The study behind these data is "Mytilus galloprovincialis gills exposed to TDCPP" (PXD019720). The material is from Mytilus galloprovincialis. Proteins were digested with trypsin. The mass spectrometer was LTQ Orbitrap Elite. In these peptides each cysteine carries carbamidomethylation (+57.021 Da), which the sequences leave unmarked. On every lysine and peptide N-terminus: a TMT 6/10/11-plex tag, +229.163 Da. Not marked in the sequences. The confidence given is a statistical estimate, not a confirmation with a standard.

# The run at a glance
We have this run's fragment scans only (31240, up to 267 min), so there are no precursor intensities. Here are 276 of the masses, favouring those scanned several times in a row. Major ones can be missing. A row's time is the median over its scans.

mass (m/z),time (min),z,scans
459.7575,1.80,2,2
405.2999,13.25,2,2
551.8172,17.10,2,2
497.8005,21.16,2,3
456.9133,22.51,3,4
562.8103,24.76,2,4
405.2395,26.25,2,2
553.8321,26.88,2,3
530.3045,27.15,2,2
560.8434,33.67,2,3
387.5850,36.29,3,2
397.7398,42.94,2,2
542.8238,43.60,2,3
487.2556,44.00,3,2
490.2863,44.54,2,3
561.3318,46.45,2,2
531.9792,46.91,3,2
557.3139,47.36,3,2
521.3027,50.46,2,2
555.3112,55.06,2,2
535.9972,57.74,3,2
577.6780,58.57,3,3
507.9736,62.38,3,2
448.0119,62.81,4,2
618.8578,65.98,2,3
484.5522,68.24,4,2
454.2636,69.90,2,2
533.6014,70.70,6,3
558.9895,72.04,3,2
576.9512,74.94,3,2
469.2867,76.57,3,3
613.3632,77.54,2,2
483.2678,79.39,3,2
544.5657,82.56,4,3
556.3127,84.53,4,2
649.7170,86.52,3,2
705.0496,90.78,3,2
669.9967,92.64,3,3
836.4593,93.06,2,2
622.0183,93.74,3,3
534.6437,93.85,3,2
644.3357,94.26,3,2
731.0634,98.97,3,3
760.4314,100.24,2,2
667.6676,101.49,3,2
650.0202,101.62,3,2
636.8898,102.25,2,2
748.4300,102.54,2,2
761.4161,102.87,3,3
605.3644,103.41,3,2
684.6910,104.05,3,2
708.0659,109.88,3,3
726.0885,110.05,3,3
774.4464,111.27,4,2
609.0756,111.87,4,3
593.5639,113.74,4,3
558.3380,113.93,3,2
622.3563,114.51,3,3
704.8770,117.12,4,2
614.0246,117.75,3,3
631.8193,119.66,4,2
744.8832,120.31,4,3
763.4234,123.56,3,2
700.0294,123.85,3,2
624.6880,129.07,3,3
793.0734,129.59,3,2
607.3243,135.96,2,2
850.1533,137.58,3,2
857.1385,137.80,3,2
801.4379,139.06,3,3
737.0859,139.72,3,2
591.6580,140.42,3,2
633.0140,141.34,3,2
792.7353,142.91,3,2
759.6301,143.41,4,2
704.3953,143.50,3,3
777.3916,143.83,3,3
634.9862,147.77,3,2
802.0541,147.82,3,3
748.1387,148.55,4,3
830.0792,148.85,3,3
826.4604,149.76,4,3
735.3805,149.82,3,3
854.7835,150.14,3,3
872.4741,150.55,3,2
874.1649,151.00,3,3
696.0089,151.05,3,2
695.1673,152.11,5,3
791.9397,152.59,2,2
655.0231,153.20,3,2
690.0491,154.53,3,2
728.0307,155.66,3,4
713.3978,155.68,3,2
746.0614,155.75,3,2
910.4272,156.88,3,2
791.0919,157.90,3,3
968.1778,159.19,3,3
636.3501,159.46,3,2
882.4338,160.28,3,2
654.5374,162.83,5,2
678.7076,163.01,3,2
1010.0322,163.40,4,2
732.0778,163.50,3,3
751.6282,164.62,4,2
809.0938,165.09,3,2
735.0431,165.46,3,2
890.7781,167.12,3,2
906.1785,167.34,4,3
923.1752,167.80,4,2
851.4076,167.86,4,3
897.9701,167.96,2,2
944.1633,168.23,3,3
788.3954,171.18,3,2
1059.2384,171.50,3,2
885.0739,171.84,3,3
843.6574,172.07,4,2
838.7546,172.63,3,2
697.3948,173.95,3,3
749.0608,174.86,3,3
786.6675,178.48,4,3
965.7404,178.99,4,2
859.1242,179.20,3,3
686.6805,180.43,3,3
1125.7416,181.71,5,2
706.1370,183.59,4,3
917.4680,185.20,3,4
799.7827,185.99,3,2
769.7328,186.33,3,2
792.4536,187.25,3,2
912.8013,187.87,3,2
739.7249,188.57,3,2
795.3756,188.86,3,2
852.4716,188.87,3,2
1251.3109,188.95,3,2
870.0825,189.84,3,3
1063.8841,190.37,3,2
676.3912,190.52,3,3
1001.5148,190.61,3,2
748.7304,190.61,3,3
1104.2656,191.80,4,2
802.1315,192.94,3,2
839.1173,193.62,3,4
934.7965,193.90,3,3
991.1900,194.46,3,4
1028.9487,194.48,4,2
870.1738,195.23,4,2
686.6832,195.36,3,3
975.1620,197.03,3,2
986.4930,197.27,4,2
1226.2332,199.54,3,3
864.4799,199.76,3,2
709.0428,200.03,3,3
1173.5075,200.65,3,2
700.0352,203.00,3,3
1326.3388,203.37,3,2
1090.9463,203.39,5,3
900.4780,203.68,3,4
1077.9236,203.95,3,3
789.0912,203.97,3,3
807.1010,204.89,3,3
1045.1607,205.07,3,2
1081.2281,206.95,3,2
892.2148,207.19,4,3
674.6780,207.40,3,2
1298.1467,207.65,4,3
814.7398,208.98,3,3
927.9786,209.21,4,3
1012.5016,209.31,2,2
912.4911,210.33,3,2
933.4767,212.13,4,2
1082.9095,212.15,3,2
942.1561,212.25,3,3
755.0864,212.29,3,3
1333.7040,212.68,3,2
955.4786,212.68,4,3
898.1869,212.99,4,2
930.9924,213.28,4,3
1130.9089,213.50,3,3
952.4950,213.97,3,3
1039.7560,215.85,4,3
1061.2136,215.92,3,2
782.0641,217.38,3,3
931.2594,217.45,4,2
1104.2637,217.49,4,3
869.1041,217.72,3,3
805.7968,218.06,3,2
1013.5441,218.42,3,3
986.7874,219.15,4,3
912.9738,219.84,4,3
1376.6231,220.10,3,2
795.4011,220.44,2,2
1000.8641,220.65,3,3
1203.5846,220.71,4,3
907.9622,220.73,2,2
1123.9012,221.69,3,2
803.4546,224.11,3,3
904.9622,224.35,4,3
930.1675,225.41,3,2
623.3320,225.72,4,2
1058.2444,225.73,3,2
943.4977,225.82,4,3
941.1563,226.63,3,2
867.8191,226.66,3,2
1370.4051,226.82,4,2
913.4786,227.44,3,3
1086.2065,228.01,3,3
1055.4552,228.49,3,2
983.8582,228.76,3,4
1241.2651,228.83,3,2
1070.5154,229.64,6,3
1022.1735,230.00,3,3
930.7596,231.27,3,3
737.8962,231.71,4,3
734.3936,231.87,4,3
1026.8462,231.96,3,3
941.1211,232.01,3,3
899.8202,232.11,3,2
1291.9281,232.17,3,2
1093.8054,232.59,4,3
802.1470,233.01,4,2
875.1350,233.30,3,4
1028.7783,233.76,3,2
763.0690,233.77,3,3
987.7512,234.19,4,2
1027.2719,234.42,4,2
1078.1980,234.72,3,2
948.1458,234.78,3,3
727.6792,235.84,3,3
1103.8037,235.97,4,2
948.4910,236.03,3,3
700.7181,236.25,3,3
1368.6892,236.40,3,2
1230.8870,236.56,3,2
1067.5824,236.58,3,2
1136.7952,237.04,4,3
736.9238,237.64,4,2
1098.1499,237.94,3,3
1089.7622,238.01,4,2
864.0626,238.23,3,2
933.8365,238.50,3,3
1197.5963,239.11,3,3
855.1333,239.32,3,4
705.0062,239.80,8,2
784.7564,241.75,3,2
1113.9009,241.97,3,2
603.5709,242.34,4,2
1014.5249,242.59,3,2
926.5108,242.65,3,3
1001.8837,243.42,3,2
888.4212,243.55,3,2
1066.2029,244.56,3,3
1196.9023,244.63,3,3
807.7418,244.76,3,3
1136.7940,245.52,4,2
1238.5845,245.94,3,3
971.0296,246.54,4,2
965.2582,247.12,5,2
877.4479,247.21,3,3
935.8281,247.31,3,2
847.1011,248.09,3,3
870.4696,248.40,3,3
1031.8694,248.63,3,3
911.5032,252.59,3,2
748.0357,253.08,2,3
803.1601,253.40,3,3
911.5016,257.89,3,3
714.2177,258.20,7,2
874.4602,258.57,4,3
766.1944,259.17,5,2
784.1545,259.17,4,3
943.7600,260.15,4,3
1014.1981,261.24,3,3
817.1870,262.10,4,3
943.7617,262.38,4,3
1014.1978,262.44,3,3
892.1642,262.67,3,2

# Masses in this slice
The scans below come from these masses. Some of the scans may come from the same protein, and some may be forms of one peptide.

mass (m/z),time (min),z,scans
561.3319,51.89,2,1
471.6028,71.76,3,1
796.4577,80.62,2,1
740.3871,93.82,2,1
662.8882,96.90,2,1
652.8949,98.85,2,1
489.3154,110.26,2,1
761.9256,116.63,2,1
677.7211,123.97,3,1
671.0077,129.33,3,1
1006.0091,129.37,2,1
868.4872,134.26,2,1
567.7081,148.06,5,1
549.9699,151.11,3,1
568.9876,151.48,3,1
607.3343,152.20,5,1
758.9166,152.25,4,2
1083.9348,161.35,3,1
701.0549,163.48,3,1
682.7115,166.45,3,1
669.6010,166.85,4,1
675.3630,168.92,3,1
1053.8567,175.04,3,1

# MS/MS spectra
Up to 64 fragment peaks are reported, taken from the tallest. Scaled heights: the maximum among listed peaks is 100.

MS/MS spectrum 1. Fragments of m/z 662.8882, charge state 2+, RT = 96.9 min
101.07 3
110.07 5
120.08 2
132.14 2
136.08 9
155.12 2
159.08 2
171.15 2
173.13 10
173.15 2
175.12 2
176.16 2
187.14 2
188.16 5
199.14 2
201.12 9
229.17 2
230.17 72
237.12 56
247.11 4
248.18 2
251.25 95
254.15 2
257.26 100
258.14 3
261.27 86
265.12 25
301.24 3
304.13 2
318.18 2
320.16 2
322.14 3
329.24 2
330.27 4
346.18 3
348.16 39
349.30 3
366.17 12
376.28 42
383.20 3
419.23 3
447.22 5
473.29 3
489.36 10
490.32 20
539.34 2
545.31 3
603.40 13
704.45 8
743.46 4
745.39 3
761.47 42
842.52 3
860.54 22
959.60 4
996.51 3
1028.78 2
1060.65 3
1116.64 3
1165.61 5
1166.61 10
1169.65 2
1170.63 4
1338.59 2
Assigned peaks: no assignments
Potential peptides: none found

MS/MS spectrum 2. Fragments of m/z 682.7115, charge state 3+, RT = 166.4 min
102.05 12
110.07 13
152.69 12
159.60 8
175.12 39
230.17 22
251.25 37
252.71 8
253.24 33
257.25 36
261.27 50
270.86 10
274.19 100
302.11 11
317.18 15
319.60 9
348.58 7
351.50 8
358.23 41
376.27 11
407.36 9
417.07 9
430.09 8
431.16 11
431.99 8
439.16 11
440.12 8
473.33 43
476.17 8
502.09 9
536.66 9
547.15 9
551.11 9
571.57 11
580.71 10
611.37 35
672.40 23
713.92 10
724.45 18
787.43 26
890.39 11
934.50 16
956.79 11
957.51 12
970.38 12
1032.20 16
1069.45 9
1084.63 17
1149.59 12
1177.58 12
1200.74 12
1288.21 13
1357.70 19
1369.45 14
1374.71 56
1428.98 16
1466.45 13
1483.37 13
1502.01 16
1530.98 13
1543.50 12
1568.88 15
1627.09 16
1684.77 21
Assigned peaks: 102.05 -> imm(E), 175.12 -> y1+, 230.17 -> cleaved tag, 274.19 -> y2+, 611.37 -> b3-NH3+, 672.40 -> y6+, 724.45 -> b4-NH3+, 787.43 -> y7+, 934.50 -> y8+, 1177.58 -> y10+, 1357.70 -> b9-NH3+, 1374.71 -> b9+
Potential peptides:
1) LRELQNEFDIIGDVR (80%)
Protein: Alanine--glyoxylate aminotransferase 2, mitochondrial (MGAL_10B072863, A0A8B6E375), if the peptide is right

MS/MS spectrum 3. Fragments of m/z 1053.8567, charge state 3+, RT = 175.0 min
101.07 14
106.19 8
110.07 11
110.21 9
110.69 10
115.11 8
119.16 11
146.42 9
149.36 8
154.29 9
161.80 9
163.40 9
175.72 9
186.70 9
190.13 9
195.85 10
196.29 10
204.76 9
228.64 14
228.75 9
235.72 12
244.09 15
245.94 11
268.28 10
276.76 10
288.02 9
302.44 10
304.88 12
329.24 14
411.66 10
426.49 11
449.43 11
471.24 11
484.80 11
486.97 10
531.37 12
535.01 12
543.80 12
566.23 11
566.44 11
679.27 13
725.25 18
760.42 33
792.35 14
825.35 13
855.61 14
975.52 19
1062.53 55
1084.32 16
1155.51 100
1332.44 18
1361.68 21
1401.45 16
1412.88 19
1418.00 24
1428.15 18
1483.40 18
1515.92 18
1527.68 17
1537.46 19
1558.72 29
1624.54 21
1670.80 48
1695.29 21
Assigned peaks: 101.07 -> imm(Q), 110.07 -> imm(H), 329.24 -> b1+, 679.27 -> y5+, 760.42 -> b5+, 792.35 -> y6+, 975.52 -> b7+, 1062.53 -> b8+, 1155.51 -> y9+, 1361.68 -> b11+, 1670.80 -> y14+
Potential peptides:
1) VLCASSQSLADQLSTTIPEHIEMERD (90%)
Protein: Inositol-1-monophosphatase (MGAL_10B085758, A0A8B6HF76)

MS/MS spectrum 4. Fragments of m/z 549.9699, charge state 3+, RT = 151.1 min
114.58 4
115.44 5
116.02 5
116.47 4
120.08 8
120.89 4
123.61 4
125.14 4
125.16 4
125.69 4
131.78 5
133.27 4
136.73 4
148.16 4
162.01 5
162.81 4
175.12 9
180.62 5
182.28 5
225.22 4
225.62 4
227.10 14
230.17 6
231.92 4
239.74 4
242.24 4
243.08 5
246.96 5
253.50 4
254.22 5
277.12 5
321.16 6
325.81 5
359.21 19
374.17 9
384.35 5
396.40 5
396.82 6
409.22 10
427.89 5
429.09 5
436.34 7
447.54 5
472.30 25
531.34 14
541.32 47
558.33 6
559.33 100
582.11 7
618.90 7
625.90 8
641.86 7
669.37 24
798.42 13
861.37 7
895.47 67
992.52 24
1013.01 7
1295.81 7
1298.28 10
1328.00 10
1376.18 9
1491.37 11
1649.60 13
Assigned peaks: 120.08 -> imm(F), 175.12 -> y1+, 227.10 -> PE internal, 230.17 -> cleaved tag, 277.12 -> EF internal, 321.16 -> y2-NH3+, 359.21 -> b1+, 374.17 -> PEF internal, 409.22 -> y3+, 472.30 -> b2+, 531.34 -> a3+, 541.32 -> b3-H2O+, 559.33 -> b3+, 669.37 -> y5+, 798.42 -> y6+, 895.47 -> y7+, 992.52 -> y8+
Potential peptides:
1) EISPPPEFLAYR (99%)
Protein: threonine--tRNA ligase (MGAL_10B042601, A0A8B6C556)

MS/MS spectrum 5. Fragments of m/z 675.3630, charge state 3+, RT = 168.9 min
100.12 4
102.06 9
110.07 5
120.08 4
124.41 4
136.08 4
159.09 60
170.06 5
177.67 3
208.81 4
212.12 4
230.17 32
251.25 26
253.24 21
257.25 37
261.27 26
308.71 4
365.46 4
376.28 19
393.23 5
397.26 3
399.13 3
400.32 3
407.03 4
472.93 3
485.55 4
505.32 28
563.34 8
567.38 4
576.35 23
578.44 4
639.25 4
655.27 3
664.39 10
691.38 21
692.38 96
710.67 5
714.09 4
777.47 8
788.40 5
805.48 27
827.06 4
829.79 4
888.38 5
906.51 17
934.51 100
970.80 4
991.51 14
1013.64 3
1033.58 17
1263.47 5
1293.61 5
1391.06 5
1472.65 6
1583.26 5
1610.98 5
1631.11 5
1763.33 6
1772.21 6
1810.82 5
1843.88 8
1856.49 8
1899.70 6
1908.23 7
Assigned peaks: 102.06 -> imm(E), 136.08 -> imm(Y), 159.09 -> imm(W), 230.17 -> cleaved tag, 376.28 -> y1+, 393.23 -> b1+, 505.32 -> y2+, 563.34 -> b3+, 576.35 -> y3+, 664.39 -> a4+, 691.38 -> y4+, 692.38 -> b4+, 788.40 -> y5-NH3+, 906.51 -> a6+, 934.51 -> b6+, 991.51 -> y6+, 1033.58 -> b7+
Potential peptides:
1) YLGEIEVWNDAEK (99%)
Protein: threonine--tRNA ligase (MGAL_10B042601, A0A8B6C556)

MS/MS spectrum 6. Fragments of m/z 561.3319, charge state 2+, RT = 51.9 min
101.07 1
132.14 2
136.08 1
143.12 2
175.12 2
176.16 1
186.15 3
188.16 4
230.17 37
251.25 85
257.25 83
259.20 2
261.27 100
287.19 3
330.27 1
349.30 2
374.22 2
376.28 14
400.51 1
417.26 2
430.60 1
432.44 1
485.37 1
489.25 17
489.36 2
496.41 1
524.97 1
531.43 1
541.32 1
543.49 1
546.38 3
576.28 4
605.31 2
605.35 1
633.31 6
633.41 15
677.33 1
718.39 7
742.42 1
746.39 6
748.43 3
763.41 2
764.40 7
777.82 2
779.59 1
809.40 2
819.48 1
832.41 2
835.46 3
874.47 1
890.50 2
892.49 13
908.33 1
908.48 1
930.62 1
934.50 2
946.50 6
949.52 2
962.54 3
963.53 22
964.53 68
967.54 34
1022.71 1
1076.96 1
Assigned peaks: 230.17 -> cleaved tag, 259.20 -> a1+, 287.19 -> b1+, 374.22 -> b2+, 376.28 -> y1+, 489.25 -> b3+, 489.36 -> y2+, 546.38 -> y3+, 576.28 -> b4+, 605.31 -> a5+, 633.31 -> b5+, 633.41 -> y4+, 718.39 -> a6+, 746.39 -> b6+, 748.43 -> y5+, 835.46 -> y6+
Potential peptides:
1) GSDSGLK (90%)
Protein: glutamate--tRNA ligase (MGAL_10B036714, A0A8B6CIW3)

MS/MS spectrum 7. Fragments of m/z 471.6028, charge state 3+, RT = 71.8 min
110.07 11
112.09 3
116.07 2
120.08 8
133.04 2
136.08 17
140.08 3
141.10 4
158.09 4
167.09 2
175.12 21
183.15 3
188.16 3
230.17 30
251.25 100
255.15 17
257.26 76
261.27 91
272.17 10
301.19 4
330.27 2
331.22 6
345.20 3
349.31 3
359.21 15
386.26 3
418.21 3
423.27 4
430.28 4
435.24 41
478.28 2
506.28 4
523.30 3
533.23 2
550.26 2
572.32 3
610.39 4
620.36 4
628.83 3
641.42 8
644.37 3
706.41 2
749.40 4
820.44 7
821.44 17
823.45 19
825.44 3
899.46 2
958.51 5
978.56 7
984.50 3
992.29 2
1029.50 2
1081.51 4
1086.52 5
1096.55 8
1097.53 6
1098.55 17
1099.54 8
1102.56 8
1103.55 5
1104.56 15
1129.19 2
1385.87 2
Assigned peaks: 112.09 -> imm(R-NH3), 120.08 -> imm(F), 136.08 -> imm(Y), 158.09 -> y1-NH3+, 175.12 -> y1+, 230.17 -> cleaved tag, 255.15 -> y2-NH3+, 272.17 -> y2+, 331.22 -> a1+, 359.21 -> b1+, 418.21 -> y3-NH3+, 423.27 -> b3-H2O++, 435.24 -> y3+, 478.28 -> a2+, 506.28 -> b2+, 533.23 -> y4-NH3+, 550.26 -> y4+, 620.36 -> FKD internal, 978.56 -> b4+
Potential peptides:
1) EFKDYPR (99%)
Protein: very-long-chain enoyl-CoA reductase (MGAL_10B072450, A0A8B6GZ97)

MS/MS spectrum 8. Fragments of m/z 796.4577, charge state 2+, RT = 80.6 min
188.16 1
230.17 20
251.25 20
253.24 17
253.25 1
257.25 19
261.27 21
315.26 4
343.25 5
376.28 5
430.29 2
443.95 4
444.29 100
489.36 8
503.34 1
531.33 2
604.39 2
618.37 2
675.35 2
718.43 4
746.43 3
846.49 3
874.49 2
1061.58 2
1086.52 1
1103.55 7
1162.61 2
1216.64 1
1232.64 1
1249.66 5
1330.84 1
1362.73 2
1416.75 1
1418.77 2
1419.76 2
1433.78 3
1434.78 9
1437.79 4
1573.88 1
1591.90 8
Assigned peaks: 230.17 -> cleaved tag, 315.26 -> a1+, 343.25 -> b1+, 376.28 -> y1+, 430.29 -> b2+, 489.36 -> y2+, 503.34 -> a3+, 531.33 -> b3+, 604.39 -> y3+, 618.37 -> b4+, 718.43 -> y4+, 746.43 -> b5+, 846.49 -> y5+, 874.49 -> b6+, 1061.58 -> y7+, 1086.52 -> b8-NH3+, 1103.55 -> b8+, 1216.64 -> b9+, 1232.64 -> y9-NH3+, 1249.66 -> y9+, 1591.90 -> precursor+
Potential peptides:
1) ISTSQQNDLK (99%)
Protein: Inositol-1-monophosphatase (MGAL_10B085758, A0A8B6HF76)

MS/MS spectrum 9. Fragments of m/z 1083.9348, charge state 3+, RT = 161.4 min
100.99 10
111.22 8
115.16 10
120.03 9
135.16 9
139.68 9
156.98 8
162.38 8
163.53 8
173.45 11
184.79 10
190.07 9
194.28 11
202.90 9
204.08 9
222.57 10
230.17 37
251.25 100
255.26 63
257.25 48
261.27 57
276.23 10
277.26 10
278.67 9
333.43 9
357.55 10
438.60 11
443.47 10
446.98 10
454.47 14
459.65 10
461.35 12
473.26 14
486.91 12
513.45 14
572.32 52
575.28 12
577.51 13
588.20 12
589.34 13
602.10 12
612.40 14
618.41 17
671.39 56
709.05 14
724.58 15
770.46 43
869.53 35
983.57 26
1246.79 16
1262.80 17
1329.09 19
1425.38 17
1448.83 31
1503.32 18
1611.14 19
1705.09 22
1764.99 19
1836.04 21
Assigned peaks: 230.17 -> cleaved tag, 473.26 -> b2+, 572.32 -> b3+, 618.41 -> y3+, 671.39 -> b4+, 770.46 -> b5+, 869.53 -> b6+, 983.57 -> b7+, 1448.83 -> y9+
Potential peptides:
1) NEVVVVNTPSFADSISDGDVKLEK (90%)
Protein: Dihydrolipoyllysine-residue succinyltransferase component of 2-oxoglutarate dehydrogenase complex, mitochondrial (MGAL_10B054022, A0A8B6D685)

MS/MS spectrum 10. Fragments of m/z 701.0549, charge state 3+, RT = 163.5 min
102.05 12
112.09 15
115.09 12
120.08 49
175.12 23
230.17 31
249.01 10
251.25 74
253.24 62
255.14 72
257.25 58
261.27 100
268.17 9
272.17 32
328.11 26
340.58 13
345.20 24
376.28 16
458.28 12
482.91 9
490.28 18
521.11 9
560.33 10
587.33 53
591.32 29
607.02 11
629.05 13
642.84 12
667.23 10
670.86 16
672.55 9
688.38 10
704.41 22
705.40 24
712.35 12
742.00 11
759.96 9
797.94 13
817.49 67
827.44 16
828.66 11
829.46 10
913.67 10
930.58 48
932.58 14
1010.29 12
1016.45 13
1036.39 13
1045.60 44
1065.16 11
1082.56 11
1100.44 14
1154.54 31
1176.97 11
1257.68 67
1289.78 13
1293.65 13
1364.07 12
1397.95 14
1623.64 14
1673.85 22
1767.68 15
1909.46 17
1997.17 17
Assigned peaks: 102.05 -> imm(E), 112.09 -> imm(R-NH3), 120.08 -> imm(F), 175.12 -> y1+, 230.17 -> cleaved tag, 255.14 -> y2-NH3+, 272.17 -> y2+, 328.11 -> PDD internal, 345.20 -> b1+, 458.28 -> b2+, 490.28 -> y4+, 587.33 -> b3+, 591.32 -> y5+, 642.84 -> b9++, 688.38 -> b4+, 704.41 -> y6+, 797.94 -> b12-NH3++, 817.49 -> y7+, 827.44 -> b5-NH3+, 930.58 -> y8+, 1045.60 -> y9+, 1257.68 -> y11+
Potential peptides:
1) DLETRPDDIILTAFPR (99%)
Protein: Sulfotransferase domain-containing protein (MGAL_10B087387, A0A8B6FJM3)

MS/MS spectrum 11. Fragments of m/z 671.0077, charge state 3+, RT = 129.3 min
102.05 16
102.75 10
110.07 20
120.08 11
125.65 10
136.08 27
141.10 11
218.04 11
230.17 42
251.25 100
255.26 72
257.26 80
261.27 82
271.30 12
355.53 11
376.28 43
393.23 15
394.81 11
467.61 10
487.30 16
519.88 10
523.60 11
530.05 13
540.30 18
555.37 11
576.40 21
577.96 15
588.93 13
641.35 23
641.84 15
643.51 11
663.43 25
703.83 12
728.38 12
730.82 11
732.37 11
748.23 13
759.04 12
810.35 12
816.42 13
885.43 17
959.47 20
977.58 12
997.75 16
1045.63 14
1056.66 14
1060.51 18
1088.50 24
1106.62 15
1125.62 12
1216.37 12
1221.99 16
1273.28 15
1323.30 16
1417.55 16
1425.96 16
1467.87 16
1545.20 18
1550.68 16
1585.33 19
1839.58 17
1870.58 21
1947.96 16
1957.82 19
Assigned peaks: 102.05 -> imm(E), 120.08 -> imm(F), 136.08 -> imm(Y), 230.17 -> cleaved tag, 376.28 -> y1+, 393.23 -> b1+, 540.30 -> b2+, 576.40 -> y3+, 641.35 -> b3+, 663.43 -> y4+, 728.38 -> b4+, 959.47 -> b7+, 1060.51 -> a8+, 1088.50 -> b8+
Potential peptides:
1) YFTSSSGEEMSSLK (99%)
Protein: Heat shock protein 90 (hsp90-2, C0Z203)

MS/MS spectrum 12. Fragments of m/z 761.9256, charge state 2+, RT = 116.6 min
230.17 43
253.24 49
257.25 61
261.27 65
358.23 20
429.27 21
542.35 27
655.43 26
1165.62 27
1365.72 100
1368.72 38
Assigned peaks: 230.17 -> cleaved tag, 358.23 -> b1+, 429.27 -> b2+, 542.35 -> b3+, 655.43 -> b4+, 1165.62 -> y11+
Potential peptides:
1) QAIIYLEGGSSR (90%)
Protein: Inositol-1-monophosphatase (MGAL_10B085758, A0A8B6HF76)

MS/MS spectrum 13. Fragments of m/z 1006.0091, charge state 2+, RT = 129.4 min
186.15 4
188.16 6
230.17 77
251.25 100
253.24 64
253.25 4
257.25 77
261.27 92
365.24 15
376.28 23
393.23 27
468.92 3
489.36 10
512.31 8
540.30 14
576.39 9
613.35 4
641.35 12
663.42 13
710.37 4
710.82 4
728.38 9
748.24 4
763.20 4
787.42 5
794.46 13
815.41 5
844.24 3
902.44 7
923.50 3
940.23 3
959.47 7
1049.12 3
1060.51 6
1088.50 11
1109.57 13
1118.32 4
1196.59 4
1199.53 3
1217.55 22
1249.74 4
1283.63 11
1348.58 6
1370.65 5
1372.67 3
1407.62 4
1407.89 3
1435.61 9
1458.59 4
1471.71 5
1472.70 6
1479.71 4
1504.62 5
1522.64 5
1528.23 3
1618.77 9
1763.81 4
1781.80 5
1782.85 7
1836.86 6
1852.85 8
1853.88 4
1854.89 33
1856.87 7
Same neutral mass as scan 11, in a different charge state and at about the same time. Shared peaks include scan 11's b2+, b3+, b4+, b7+, b8+, y1+, y3+ and y4+.
Assigned peaks: 230.17 -> cleaved tag, 365.24 -> a1+, 376.28 -> y1+, 393.23 -> b1+, 489.36 -> y2+, 512.31 -> a2+, 540.30 -> b2+, 576.39 -> y3+, 613.35 -> a3+, 641.35 -> b3+, 663.42 -> y4+, 710.37 -> b4-H2O+, 728.38 -> b4+, 787.42 -> a5+, 794.46 -> y5+, 815.41 -> b5+, 902.44 -> b6+, 923.50 -> y6+, 959.47 -> b7+, 1060.51 -> a8+, 1088.50 -> b8+, 1109.57 -> y8+, 1196.59 -> y9+, 1199.53 -> b9-H2O+, 1217.55 -> b9+, 1283.63 -> y10+, 1348.58 -> b10+, 1370.65 -> y11+, 1407.62 -> a11+, 1435.61 -> b11+, 1471.71 -> y12+, 1504.62 -> b12-H2O+, 1522.64 -> b12+, 1618.77 -> y13+
Potential peptides:
1) YFTSSSGEEMSSLK (99%)
Protein: Heat shock protein 90 (hsp90-2, C0Z203)

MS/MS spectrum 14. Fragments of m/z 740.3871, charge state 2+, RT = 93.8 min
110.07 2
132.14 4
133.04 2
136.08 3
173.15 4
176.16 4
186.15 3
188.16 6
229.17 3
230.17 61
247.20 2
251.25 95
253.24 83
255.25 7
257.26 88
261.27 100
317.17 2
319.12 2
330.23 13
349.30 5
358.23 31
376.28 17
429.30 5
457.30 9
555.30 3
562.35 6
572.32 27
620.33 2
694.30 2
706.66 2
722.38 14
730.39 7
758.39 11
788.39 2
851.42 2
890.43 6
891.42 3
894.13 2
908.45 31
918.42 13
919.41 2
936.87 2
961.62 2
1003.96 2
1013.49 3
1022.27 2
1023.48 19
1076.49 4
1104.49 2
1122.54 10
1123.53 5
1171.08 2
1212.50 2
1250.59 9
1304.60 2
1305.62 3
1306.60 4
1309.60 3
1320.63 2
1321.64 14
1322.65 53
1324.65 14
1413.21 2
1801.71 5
Assigned peaks: 133.04 -> imm(C(cam)), 230.17 -> cleaved tag, 330.23 -> a1+, 358.23 -> b1+, 376.28 -> y1+, 429.30 -> a2+, 457.30 -> b2+, 555.30 -> b3-NH3+, 562.35 -> y2+, 572.32 -> b3+, 722.38 -> y3+, 730.39 -> a5+, 758.39 -> b5+, 890.43 -> a6+, 891.42 -> y5-NH3+, 908.45 -> y5+, 918.42 -> b6+, 1023.48 -> y6+, 1122.54 -> y7+
Potential peptides:
1) QVDGECWK (99%)
Protein: threonine--tRNA ligase (MGAL_10B042601, A0A8B6C556)

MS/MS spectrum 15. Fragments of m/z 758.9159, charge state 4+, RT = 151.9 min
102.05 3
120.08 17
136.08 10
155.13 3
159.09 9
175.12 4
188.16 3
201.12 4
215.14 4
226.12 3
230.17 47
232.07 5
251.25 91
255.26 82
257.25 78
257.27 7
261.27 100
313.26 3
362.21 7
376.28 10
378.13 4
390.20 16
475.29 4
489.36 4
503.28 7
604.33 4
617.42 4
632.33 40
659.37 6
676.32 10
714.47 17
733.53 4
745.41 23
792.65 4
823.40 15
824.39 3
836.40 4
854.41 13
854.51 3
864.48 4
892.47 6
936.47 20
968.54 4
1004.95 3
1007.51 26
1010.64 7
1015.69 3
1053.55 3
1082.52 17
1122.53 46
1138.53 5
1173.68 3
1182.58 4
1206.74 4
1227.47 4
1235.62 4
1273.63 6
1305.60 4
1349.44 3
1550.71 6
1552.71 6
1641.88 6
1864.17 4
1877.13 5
Assigned peaks: 102.05 -> imm(E), 120.08 -> imm(F), 136.08 -> imm(Y), 230.17 -> cleaved tag, 362.21 -> a1+, 376.28 -> y1+, 378.13 -> FDD internal, 390.20 -> b1+, 475.29 -> a2+, 503.28 -> b2+, 604.33 -> a3+, 632.33 -> b3+, 733.53 -> y2+, 745.41 -> b4+, 892.47 -> b5+, 1007.51 -> b6+, 1010.64 -> y4+, 1122.53 -> b7+, 1235.62 -> b8+, 1550.71 -> b11+
Potential peptides:
1) CIELFDDIAEDKDNYKK (99%)
Protein: Heat shock protein 90 (hsp90-2, C0Z203)
Probable co-eluting peptide: SAYDSTVEVMSYPQIK (3+, m/z 759.40): 489.36 -> y2+, 617.42 -> y3+, 714.47 -> y4+, 854.41 -> b6+, 1082.52 -> b8+

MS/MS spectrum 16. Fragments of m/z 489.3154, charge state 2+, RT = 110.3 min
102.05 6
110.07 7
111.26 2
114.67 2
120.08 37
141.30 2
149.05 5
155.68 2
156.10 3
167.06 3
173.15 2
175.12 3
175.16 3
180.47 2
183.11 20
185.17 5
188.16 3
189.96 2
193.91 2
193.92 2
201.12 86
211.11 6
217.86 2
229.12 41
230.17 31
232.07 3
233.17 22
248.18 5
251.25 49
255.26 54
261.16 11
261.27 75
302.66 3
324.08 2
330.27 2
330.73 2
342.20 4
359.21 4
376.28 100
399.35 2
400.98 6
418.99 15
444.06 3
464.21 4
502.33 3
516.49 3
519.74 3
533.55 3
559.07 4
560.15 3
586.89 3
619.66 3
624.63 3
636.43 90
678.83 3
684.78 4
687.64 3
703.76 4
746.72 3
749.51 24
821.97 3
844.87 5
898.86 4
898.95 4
Assigned peaks: no assignments
Potential peptides: unknown

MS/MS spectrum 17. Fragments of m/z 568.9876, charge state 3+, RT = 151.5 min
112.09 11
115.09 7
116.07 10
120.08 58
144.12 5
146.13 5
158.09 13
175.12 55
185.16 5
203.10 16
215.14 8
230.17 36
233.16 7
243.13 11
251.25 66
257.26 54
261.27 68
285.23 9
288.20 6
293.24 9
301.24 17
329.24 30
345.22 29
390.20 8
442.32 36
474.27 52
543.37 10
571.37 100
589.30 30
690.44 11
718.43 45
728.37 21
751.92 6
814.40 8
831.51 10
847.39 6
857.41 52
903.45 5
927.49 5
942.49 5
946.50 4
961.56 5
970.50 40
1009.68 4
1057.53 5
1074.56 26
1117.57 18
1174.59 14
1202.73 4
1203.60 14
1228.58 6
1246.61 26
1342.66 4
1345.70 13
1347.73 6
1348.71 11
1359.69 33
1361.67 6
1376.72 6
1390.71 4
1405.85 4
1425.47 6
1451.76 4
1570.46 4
Assigned peaks: 112.09 -> imm(R-NH3), 120.08 -> imm(F), 158.09 -> y1-NH3+, 175.12 -> y1+, 215.14 -> LE-CO internal, 230.17 -> cleaved tag, 243.13 -> LE internal, 288.20 -> y2+, 301.24 -> a1+, 329.24 -> b1+, 345.22 -> y3+, 390.20 -> LEF internal, 442.32 -> b2+, 474.27 -> y4+, 543.37 -> a3+, 571.37 -> b3+, 589.30 -> y5+, 690.44 -> a4+, 718.43 -> b4+, 728.37 -> y6-NH3+, 831.51 -> b5+, 857.41 -> y7-NH3+, 970.50 -> y8-NH3+, 1117.57 -> y9-NH3+, 1246.61 -> y10-NH3+, 1359.69 -> y11-NH3+, 1376.72 -> y11+
Potential peptides:
1) VLEFLERDEGIR (99%)
Protein: Calponin-homology (CH) domain-containing protein (MGAL_10B092334A, A0A8B6CFZ5)

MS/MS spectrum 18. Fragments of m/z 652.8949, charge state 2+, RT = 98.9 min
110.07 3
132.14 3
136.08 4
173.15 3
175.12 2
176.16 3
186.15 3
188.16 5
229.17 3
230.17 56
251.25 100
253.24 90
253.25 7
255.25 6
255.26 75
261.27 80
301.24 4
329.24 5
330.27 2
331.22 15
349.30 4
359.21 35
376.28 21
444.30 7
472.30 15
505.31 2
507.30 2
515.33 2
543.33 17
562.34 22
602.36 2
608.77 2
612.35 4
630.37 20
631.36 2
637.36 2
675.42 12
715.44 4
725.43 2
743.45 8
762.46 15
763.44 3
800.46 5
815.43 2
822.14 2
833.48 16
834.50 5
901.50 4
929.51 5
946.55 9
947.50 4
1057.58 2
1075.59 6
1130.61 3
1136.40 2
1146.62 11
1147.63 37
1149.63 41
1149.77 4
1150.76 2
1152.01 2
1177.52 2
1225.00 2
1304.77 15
Assigned peaks: 230.17 -> cleaved tag, 331.22 -> a1+, 359.21 -> b1+, 376.28 -> y1+, 444.30 -> a2+, 472.30 -> b2+, 505.31 -> y2+, 515.33 -> a3+, 543.33 -> b3+, 562.34 -> y3+, 630.37 -> b4+, 675.42 -> y4+, 743.45 -> b5+, 762.46 -> y5+, 929.51 -> b7+
Potential peptides:
1) EIASLGEK (99%)
Protein: Dihydrolipoyllysine-residue succinyltransferase component of 2-oxoglutarate dehydrogenase complex, mitochondrial (MGAL_10B054022, A0A8B6D685)

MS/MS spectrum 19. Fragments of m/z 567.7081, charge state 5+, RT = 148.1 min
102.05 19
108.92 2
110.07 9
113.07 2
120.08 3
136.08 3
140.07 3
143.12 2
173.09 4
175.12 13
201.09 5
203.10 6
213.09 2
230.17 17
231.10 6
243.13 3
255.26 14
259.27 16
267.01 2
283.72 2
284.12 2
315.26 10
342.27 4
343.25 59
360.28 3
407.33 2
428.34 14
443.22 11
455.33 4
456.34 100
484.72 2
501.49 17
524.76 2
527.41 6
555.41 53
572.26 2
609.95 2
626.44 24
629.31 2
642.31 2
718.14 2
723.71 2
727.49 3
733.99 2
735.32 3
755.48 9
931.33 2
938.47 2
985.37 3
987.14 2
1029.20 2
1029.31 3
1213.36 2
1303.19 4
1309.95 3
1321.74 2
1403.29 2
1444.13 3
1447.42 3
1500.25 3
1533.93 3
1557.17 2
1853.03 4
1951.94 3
Assigned peaks: 102.05 -> imm(E), 110.07 -> imm(H), 136.08 -> imm(Y), 173.09 -> AE-CO internal, 175.12 -> y1+, 201.09 -> AE internal, 203.10 -> ET-CO internal, 213.09 -> ET-H2O internal, 230.17 -> cleaved tag, 231.10 -> ET internal, 243.13 -> EL internal, 315.26 -> a1+, 343.25 -> b1+, 428.34 -> a2+, 443.22 -> y3+, 456.34 -> b2+, 527.41 -> a3+, 555.41 -> b3+, 572.26 -> y4+, 626.44 -> b4+, 727.49 -> a5+, 735.32 -> y5+, 755.48 -> b5+
Potential peptides:
1) LIVAETELERTEEKYEHMR (99%)
Protein: Tropomyosin (MGAL_10B038529, A0A8B6F4Z9)

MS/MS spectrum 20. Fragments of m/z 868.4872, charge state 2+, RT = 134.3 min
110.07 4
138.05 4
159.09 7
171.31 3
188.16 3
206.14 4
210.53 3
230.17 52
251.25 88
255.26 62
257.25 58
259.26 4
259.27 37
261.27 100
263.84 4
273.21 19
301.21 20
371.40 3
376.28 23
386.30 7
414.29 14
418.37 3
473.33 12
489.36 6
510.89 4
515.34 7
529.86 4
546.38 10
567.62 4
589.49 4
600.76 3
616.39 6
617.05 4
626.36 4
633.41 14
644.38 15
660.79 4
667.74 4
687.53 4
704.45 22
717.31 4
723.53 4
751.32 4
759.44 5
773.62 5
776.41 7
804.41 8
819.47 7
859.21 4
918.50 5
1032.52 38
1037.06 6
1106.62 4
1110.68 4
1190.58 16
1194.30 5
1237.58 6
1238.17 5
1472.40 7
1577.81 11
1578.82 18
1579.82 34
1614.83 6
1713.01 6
Assigned peaks: 230.17 -> cleaved tag, 273.21 -> a1+, 301.21 -> b1+, 376.28 -> y1+, 386.30 -> a2+, 414.29 -> b2+, 489.36 -> y2+, 515.34 -> b3+, 546.38 -> y3+, 616.39 -> y4-NH3+, 626.36 -> b4-H2O+, 633.41 -> y4+, 644.38 -> b4+, 704.45 -> y5+, 776.41 -> a5+, 804.41 -> b5+, 819.47 -> y6+, 1032.52 -> b7+, 1190.58 -> b9+
Potential peptides:
1) ALTECLDASGLK (99%)
Protein: threonine--tRNA ligase (MGAL_10B042601, A0A8B6C556)

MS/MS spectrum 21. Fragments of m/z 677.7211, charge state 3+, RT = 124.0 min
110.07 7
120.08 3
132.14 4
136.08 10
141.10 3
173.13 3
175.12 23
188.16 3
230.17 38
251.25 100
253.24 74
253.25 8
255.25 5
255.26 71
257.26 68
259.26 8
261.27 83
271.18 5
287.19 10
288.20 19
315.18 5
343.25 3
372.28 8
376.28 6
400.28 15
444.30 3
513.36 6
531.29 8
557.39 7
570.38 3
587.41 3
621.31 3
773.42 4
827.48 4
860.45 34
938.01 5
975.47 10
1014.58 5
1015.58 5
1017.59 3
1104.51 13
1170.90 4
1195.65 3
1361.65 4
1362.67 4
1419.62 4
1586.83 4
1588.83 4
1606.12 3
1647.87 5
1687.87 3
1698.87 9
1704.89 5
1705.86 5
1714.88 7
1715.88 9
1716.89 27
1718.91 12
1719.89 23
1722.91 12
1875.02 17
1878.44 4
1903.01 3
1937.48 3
Assigned peaks: 175.12 -> y1+, 230.17 -> cleaved tag, 271.18 -> y2-NH3+, 287.19 -> b1+, 288.20 -> y2+, 372.28 -> a2+, 400.28 -> b2+, 513.36 -> b3+, 531.29 -> y4+, 570.38 -> b4+, 773.42 -> y6+, 860.45 -> y7+, 975.47 -> y8+, 1104.51 -> y9+
Potential peptides:
1) GLLGKEDSLENEIR (99%)
Protein: Calcium/calmodulin-dependent protein kinase I (MGAL_10B047598, A0A8B6FF29)

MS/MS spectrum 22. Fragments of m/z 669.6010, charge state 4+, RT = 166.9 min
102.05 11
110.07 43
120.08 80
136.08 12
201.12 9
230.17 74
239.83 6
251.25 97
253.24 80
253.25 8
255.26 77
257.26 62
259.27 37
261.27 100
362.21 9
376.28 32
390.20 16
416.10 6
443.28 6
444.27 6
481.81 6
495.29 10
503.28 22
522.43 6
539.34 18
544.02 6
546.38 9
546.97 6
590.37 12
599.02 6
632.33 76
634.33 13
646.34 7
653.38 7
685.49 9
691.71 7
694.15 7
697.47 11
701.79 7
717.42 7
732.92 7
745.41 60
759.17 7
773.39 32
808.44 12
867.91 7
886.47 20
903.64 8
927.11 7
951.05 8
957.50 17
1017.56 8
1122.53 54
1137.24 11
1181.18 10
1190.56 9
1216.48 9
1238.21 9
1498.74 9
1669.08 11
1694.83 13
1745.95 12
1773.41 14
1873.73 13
Relative to scan 15, the neutral mass is about 357.26 Da lighter. Recurring here: scan 15's b1+, b2+, b3+, b4+, b7+ and y1+. Moved by the same mass: scan 15's y4+ to 653.38 (y3+ here).
Assigned peaks: 102.05 -> imm(E), 120.08 -> imm(F), 136.08 -> imm(Y), 230.17 -> cleaved tag, 362.21 -> a1+, 376.28 -> y1+, 390.20 -> b1+, 503.28 -> b2+, 539.34 -> y2+, 632.33 -> b3+, 653.38 -> y3+, 717.42 -> a4+, 745.41 -> b4+, 1122.53 -> b7+
Potential peptides:
1) CIELFDDIAEDKDNYK (99%)
Protein: Heat shock protein 90 (hsp90-2, C0Z203)

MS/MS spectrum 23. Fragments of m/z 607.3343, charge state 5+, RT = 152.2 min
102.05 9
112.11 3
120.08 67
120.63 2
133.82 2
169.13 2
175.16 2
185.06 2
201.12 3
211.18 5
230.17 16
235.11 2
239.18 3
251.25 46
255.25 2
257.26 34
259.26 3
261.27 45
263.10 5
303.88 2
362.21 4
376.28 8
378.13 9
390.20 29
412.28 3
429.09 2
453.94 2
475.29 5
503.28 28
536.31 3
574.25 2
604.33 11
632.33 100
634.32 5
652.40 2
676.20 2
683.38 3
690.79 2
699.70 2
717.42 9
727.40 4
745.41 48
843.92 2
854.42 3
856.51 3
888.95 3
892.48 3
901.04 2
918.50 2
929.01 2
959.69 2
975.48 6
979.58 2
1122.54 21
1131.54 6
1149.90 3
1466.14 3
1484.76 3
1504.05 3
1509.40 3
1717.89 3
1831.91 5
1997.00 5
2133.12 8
Same neutral mass as scan 15, at another charge and at about the same time. Shared peaks include scan 15's b1+, b2+, b3+, b4+, b5+, b7+ and y1+.
Assigned peaks: 102.05 -> imm(E), 120.08 -> imm(F), 230.17 -> cleaved tag, 235.11 -> FD-CO internal, 263.10 -> FD internal, 362.21 -> a1+, 376.28 -> y1+, 378.13 -> FDD internal, 390.20 -> b1+, 475.29 -> a2+, 503.28 -> b2+, 604.33 -> a3+, 632.33 -> b3+, 717.42 -> a4+, 727.40 -> b4-H2O+, 745.41 -> b4+, 892.48 -> b5+, 1122.54 -> b7+
Potential peptides:
1) CIELFDDIAEDKDNYKK (90%)
Protein: Heat shock protein 90 (hsp90-2, C0Z203)

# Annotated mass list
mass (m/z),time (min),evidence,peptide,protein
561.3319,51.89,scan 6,GSDSGLK,glutamate--tRNA ligase (A0A8B6CIW3)
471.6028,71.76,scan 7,EFKDYPR,very-long-chain enoyl-CoA reductase (A0A8B6GZ97)
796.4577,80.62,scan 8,ISTSQQNDLK,Inositol-1-monophosphatase (A0A8B6HF76)
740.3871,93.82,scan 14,QVDGECWK,threonine--tRNA ligase (A0A8B6C556)
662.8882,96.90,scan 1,not assigned,-
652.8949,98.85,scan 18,EIASLGEK,"Dihydrolipoyllysine-residue succinyltransferase component of 2-oxoglutarate dehydrogenase complex, mitochondrial (A0A8B6D685)"
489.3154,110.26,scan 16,not assigned,-
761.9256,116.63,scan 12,QAIIYLEGGSSR,Inositol-1-monophosphatase (A0A8B6HF76)
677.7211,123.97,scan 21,GLLGKEDSLENEIR,Calcium/calmodulin-dependent protein kinase I (A0A8B6FF29)
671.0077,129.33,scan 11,YFTSSSGEEMSSLK,hsp90-2
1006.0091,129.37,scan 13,YFTSSSGEEMSSLK,hsp90-2
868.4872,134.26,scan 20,ALTECLDASGLK,threonine--tRNA ligase (A0A8B6C556)
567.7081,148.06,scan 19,LIVAETELERTEEKYEHMR,Tropomyosin (A0A8B6F4Z9)
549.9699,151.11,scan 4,EISPPPEFLAYR,threonine--tRNA ligase (A0A8B6C556)
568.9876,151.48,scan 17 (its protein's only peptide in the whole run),VLEFLERDEGIR,Calponin-homology (CH) domain-containing protein (A0A8B6CFZ5) (rests on one peptide)
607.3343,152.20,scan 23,CIELFDDIAEDKDNYKK,hsp90-2
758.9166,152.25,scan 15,CIELFDDIAEDKDNYKK,hsp90-2
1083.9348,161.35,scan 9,NEVVVVNTPSFADSISDGDVKLEK,"Dihydrolipoyllysine-residue succinyltransferase component of 2-oxoglutarate dehydrogenase complex, mitochondrial (A0A8B6D685)"
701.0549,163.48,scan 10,DLETRPDDIILTAFPR,Sulfotransferase domain-containing protein (A0A8B6FJM3)
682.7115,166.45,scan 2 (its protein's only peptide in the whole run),LRELQNEFDIIGDVR (uncertain),"Alanine--glyoxylate aminotransferase 2, mitochondrial (A0A8B6E375), if the peptide is right (rests on one peptide)"
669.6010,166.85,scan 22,CIELFDDIAEDKDNYK,hsp90-2
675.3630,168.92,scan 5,YLGEIEVWNDAEK,threonine--tRNA ligase (A0A8B6C556)
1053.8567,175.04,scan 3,VLCASSQSLADQLSTTIPEHIEMERD,Inositol-1-monophosphatase (A0A8B6HF76)

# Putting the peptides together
- Scans 3, 8 and 12: 3 peptides of Inositol-1-monophosphatase (MGAL_10B085758, A0A8B6HF76). These scans cover residues 132-153 and 235-260 of its 260 residues.
- Scans 4, 5, 14 and 20: 4 peptides of threonine--tRNA ligase (MGAL_10B042601, A0A8B6C556). These scans cover residues 55-66, 98-105 and 511-535 of its 728 residues.
- Scans 9 and 18: 2 peptides of Dihydrolipoyllysine-residue succinyltransferase component of 2-oxoglutarate dehydrogenase complex, mitochondrial (MGAL_10B054022, A0A8B6D685). These scans cover residues 81-104 and 361-368 of its 468 residues.
- Scans 11, 13, 15, 22 and 23: 3 peptides of Heat shock protein 90 (hsp90-2, C0Z203). These scans cover residues 412-428 and 457-470 of its 722 residues.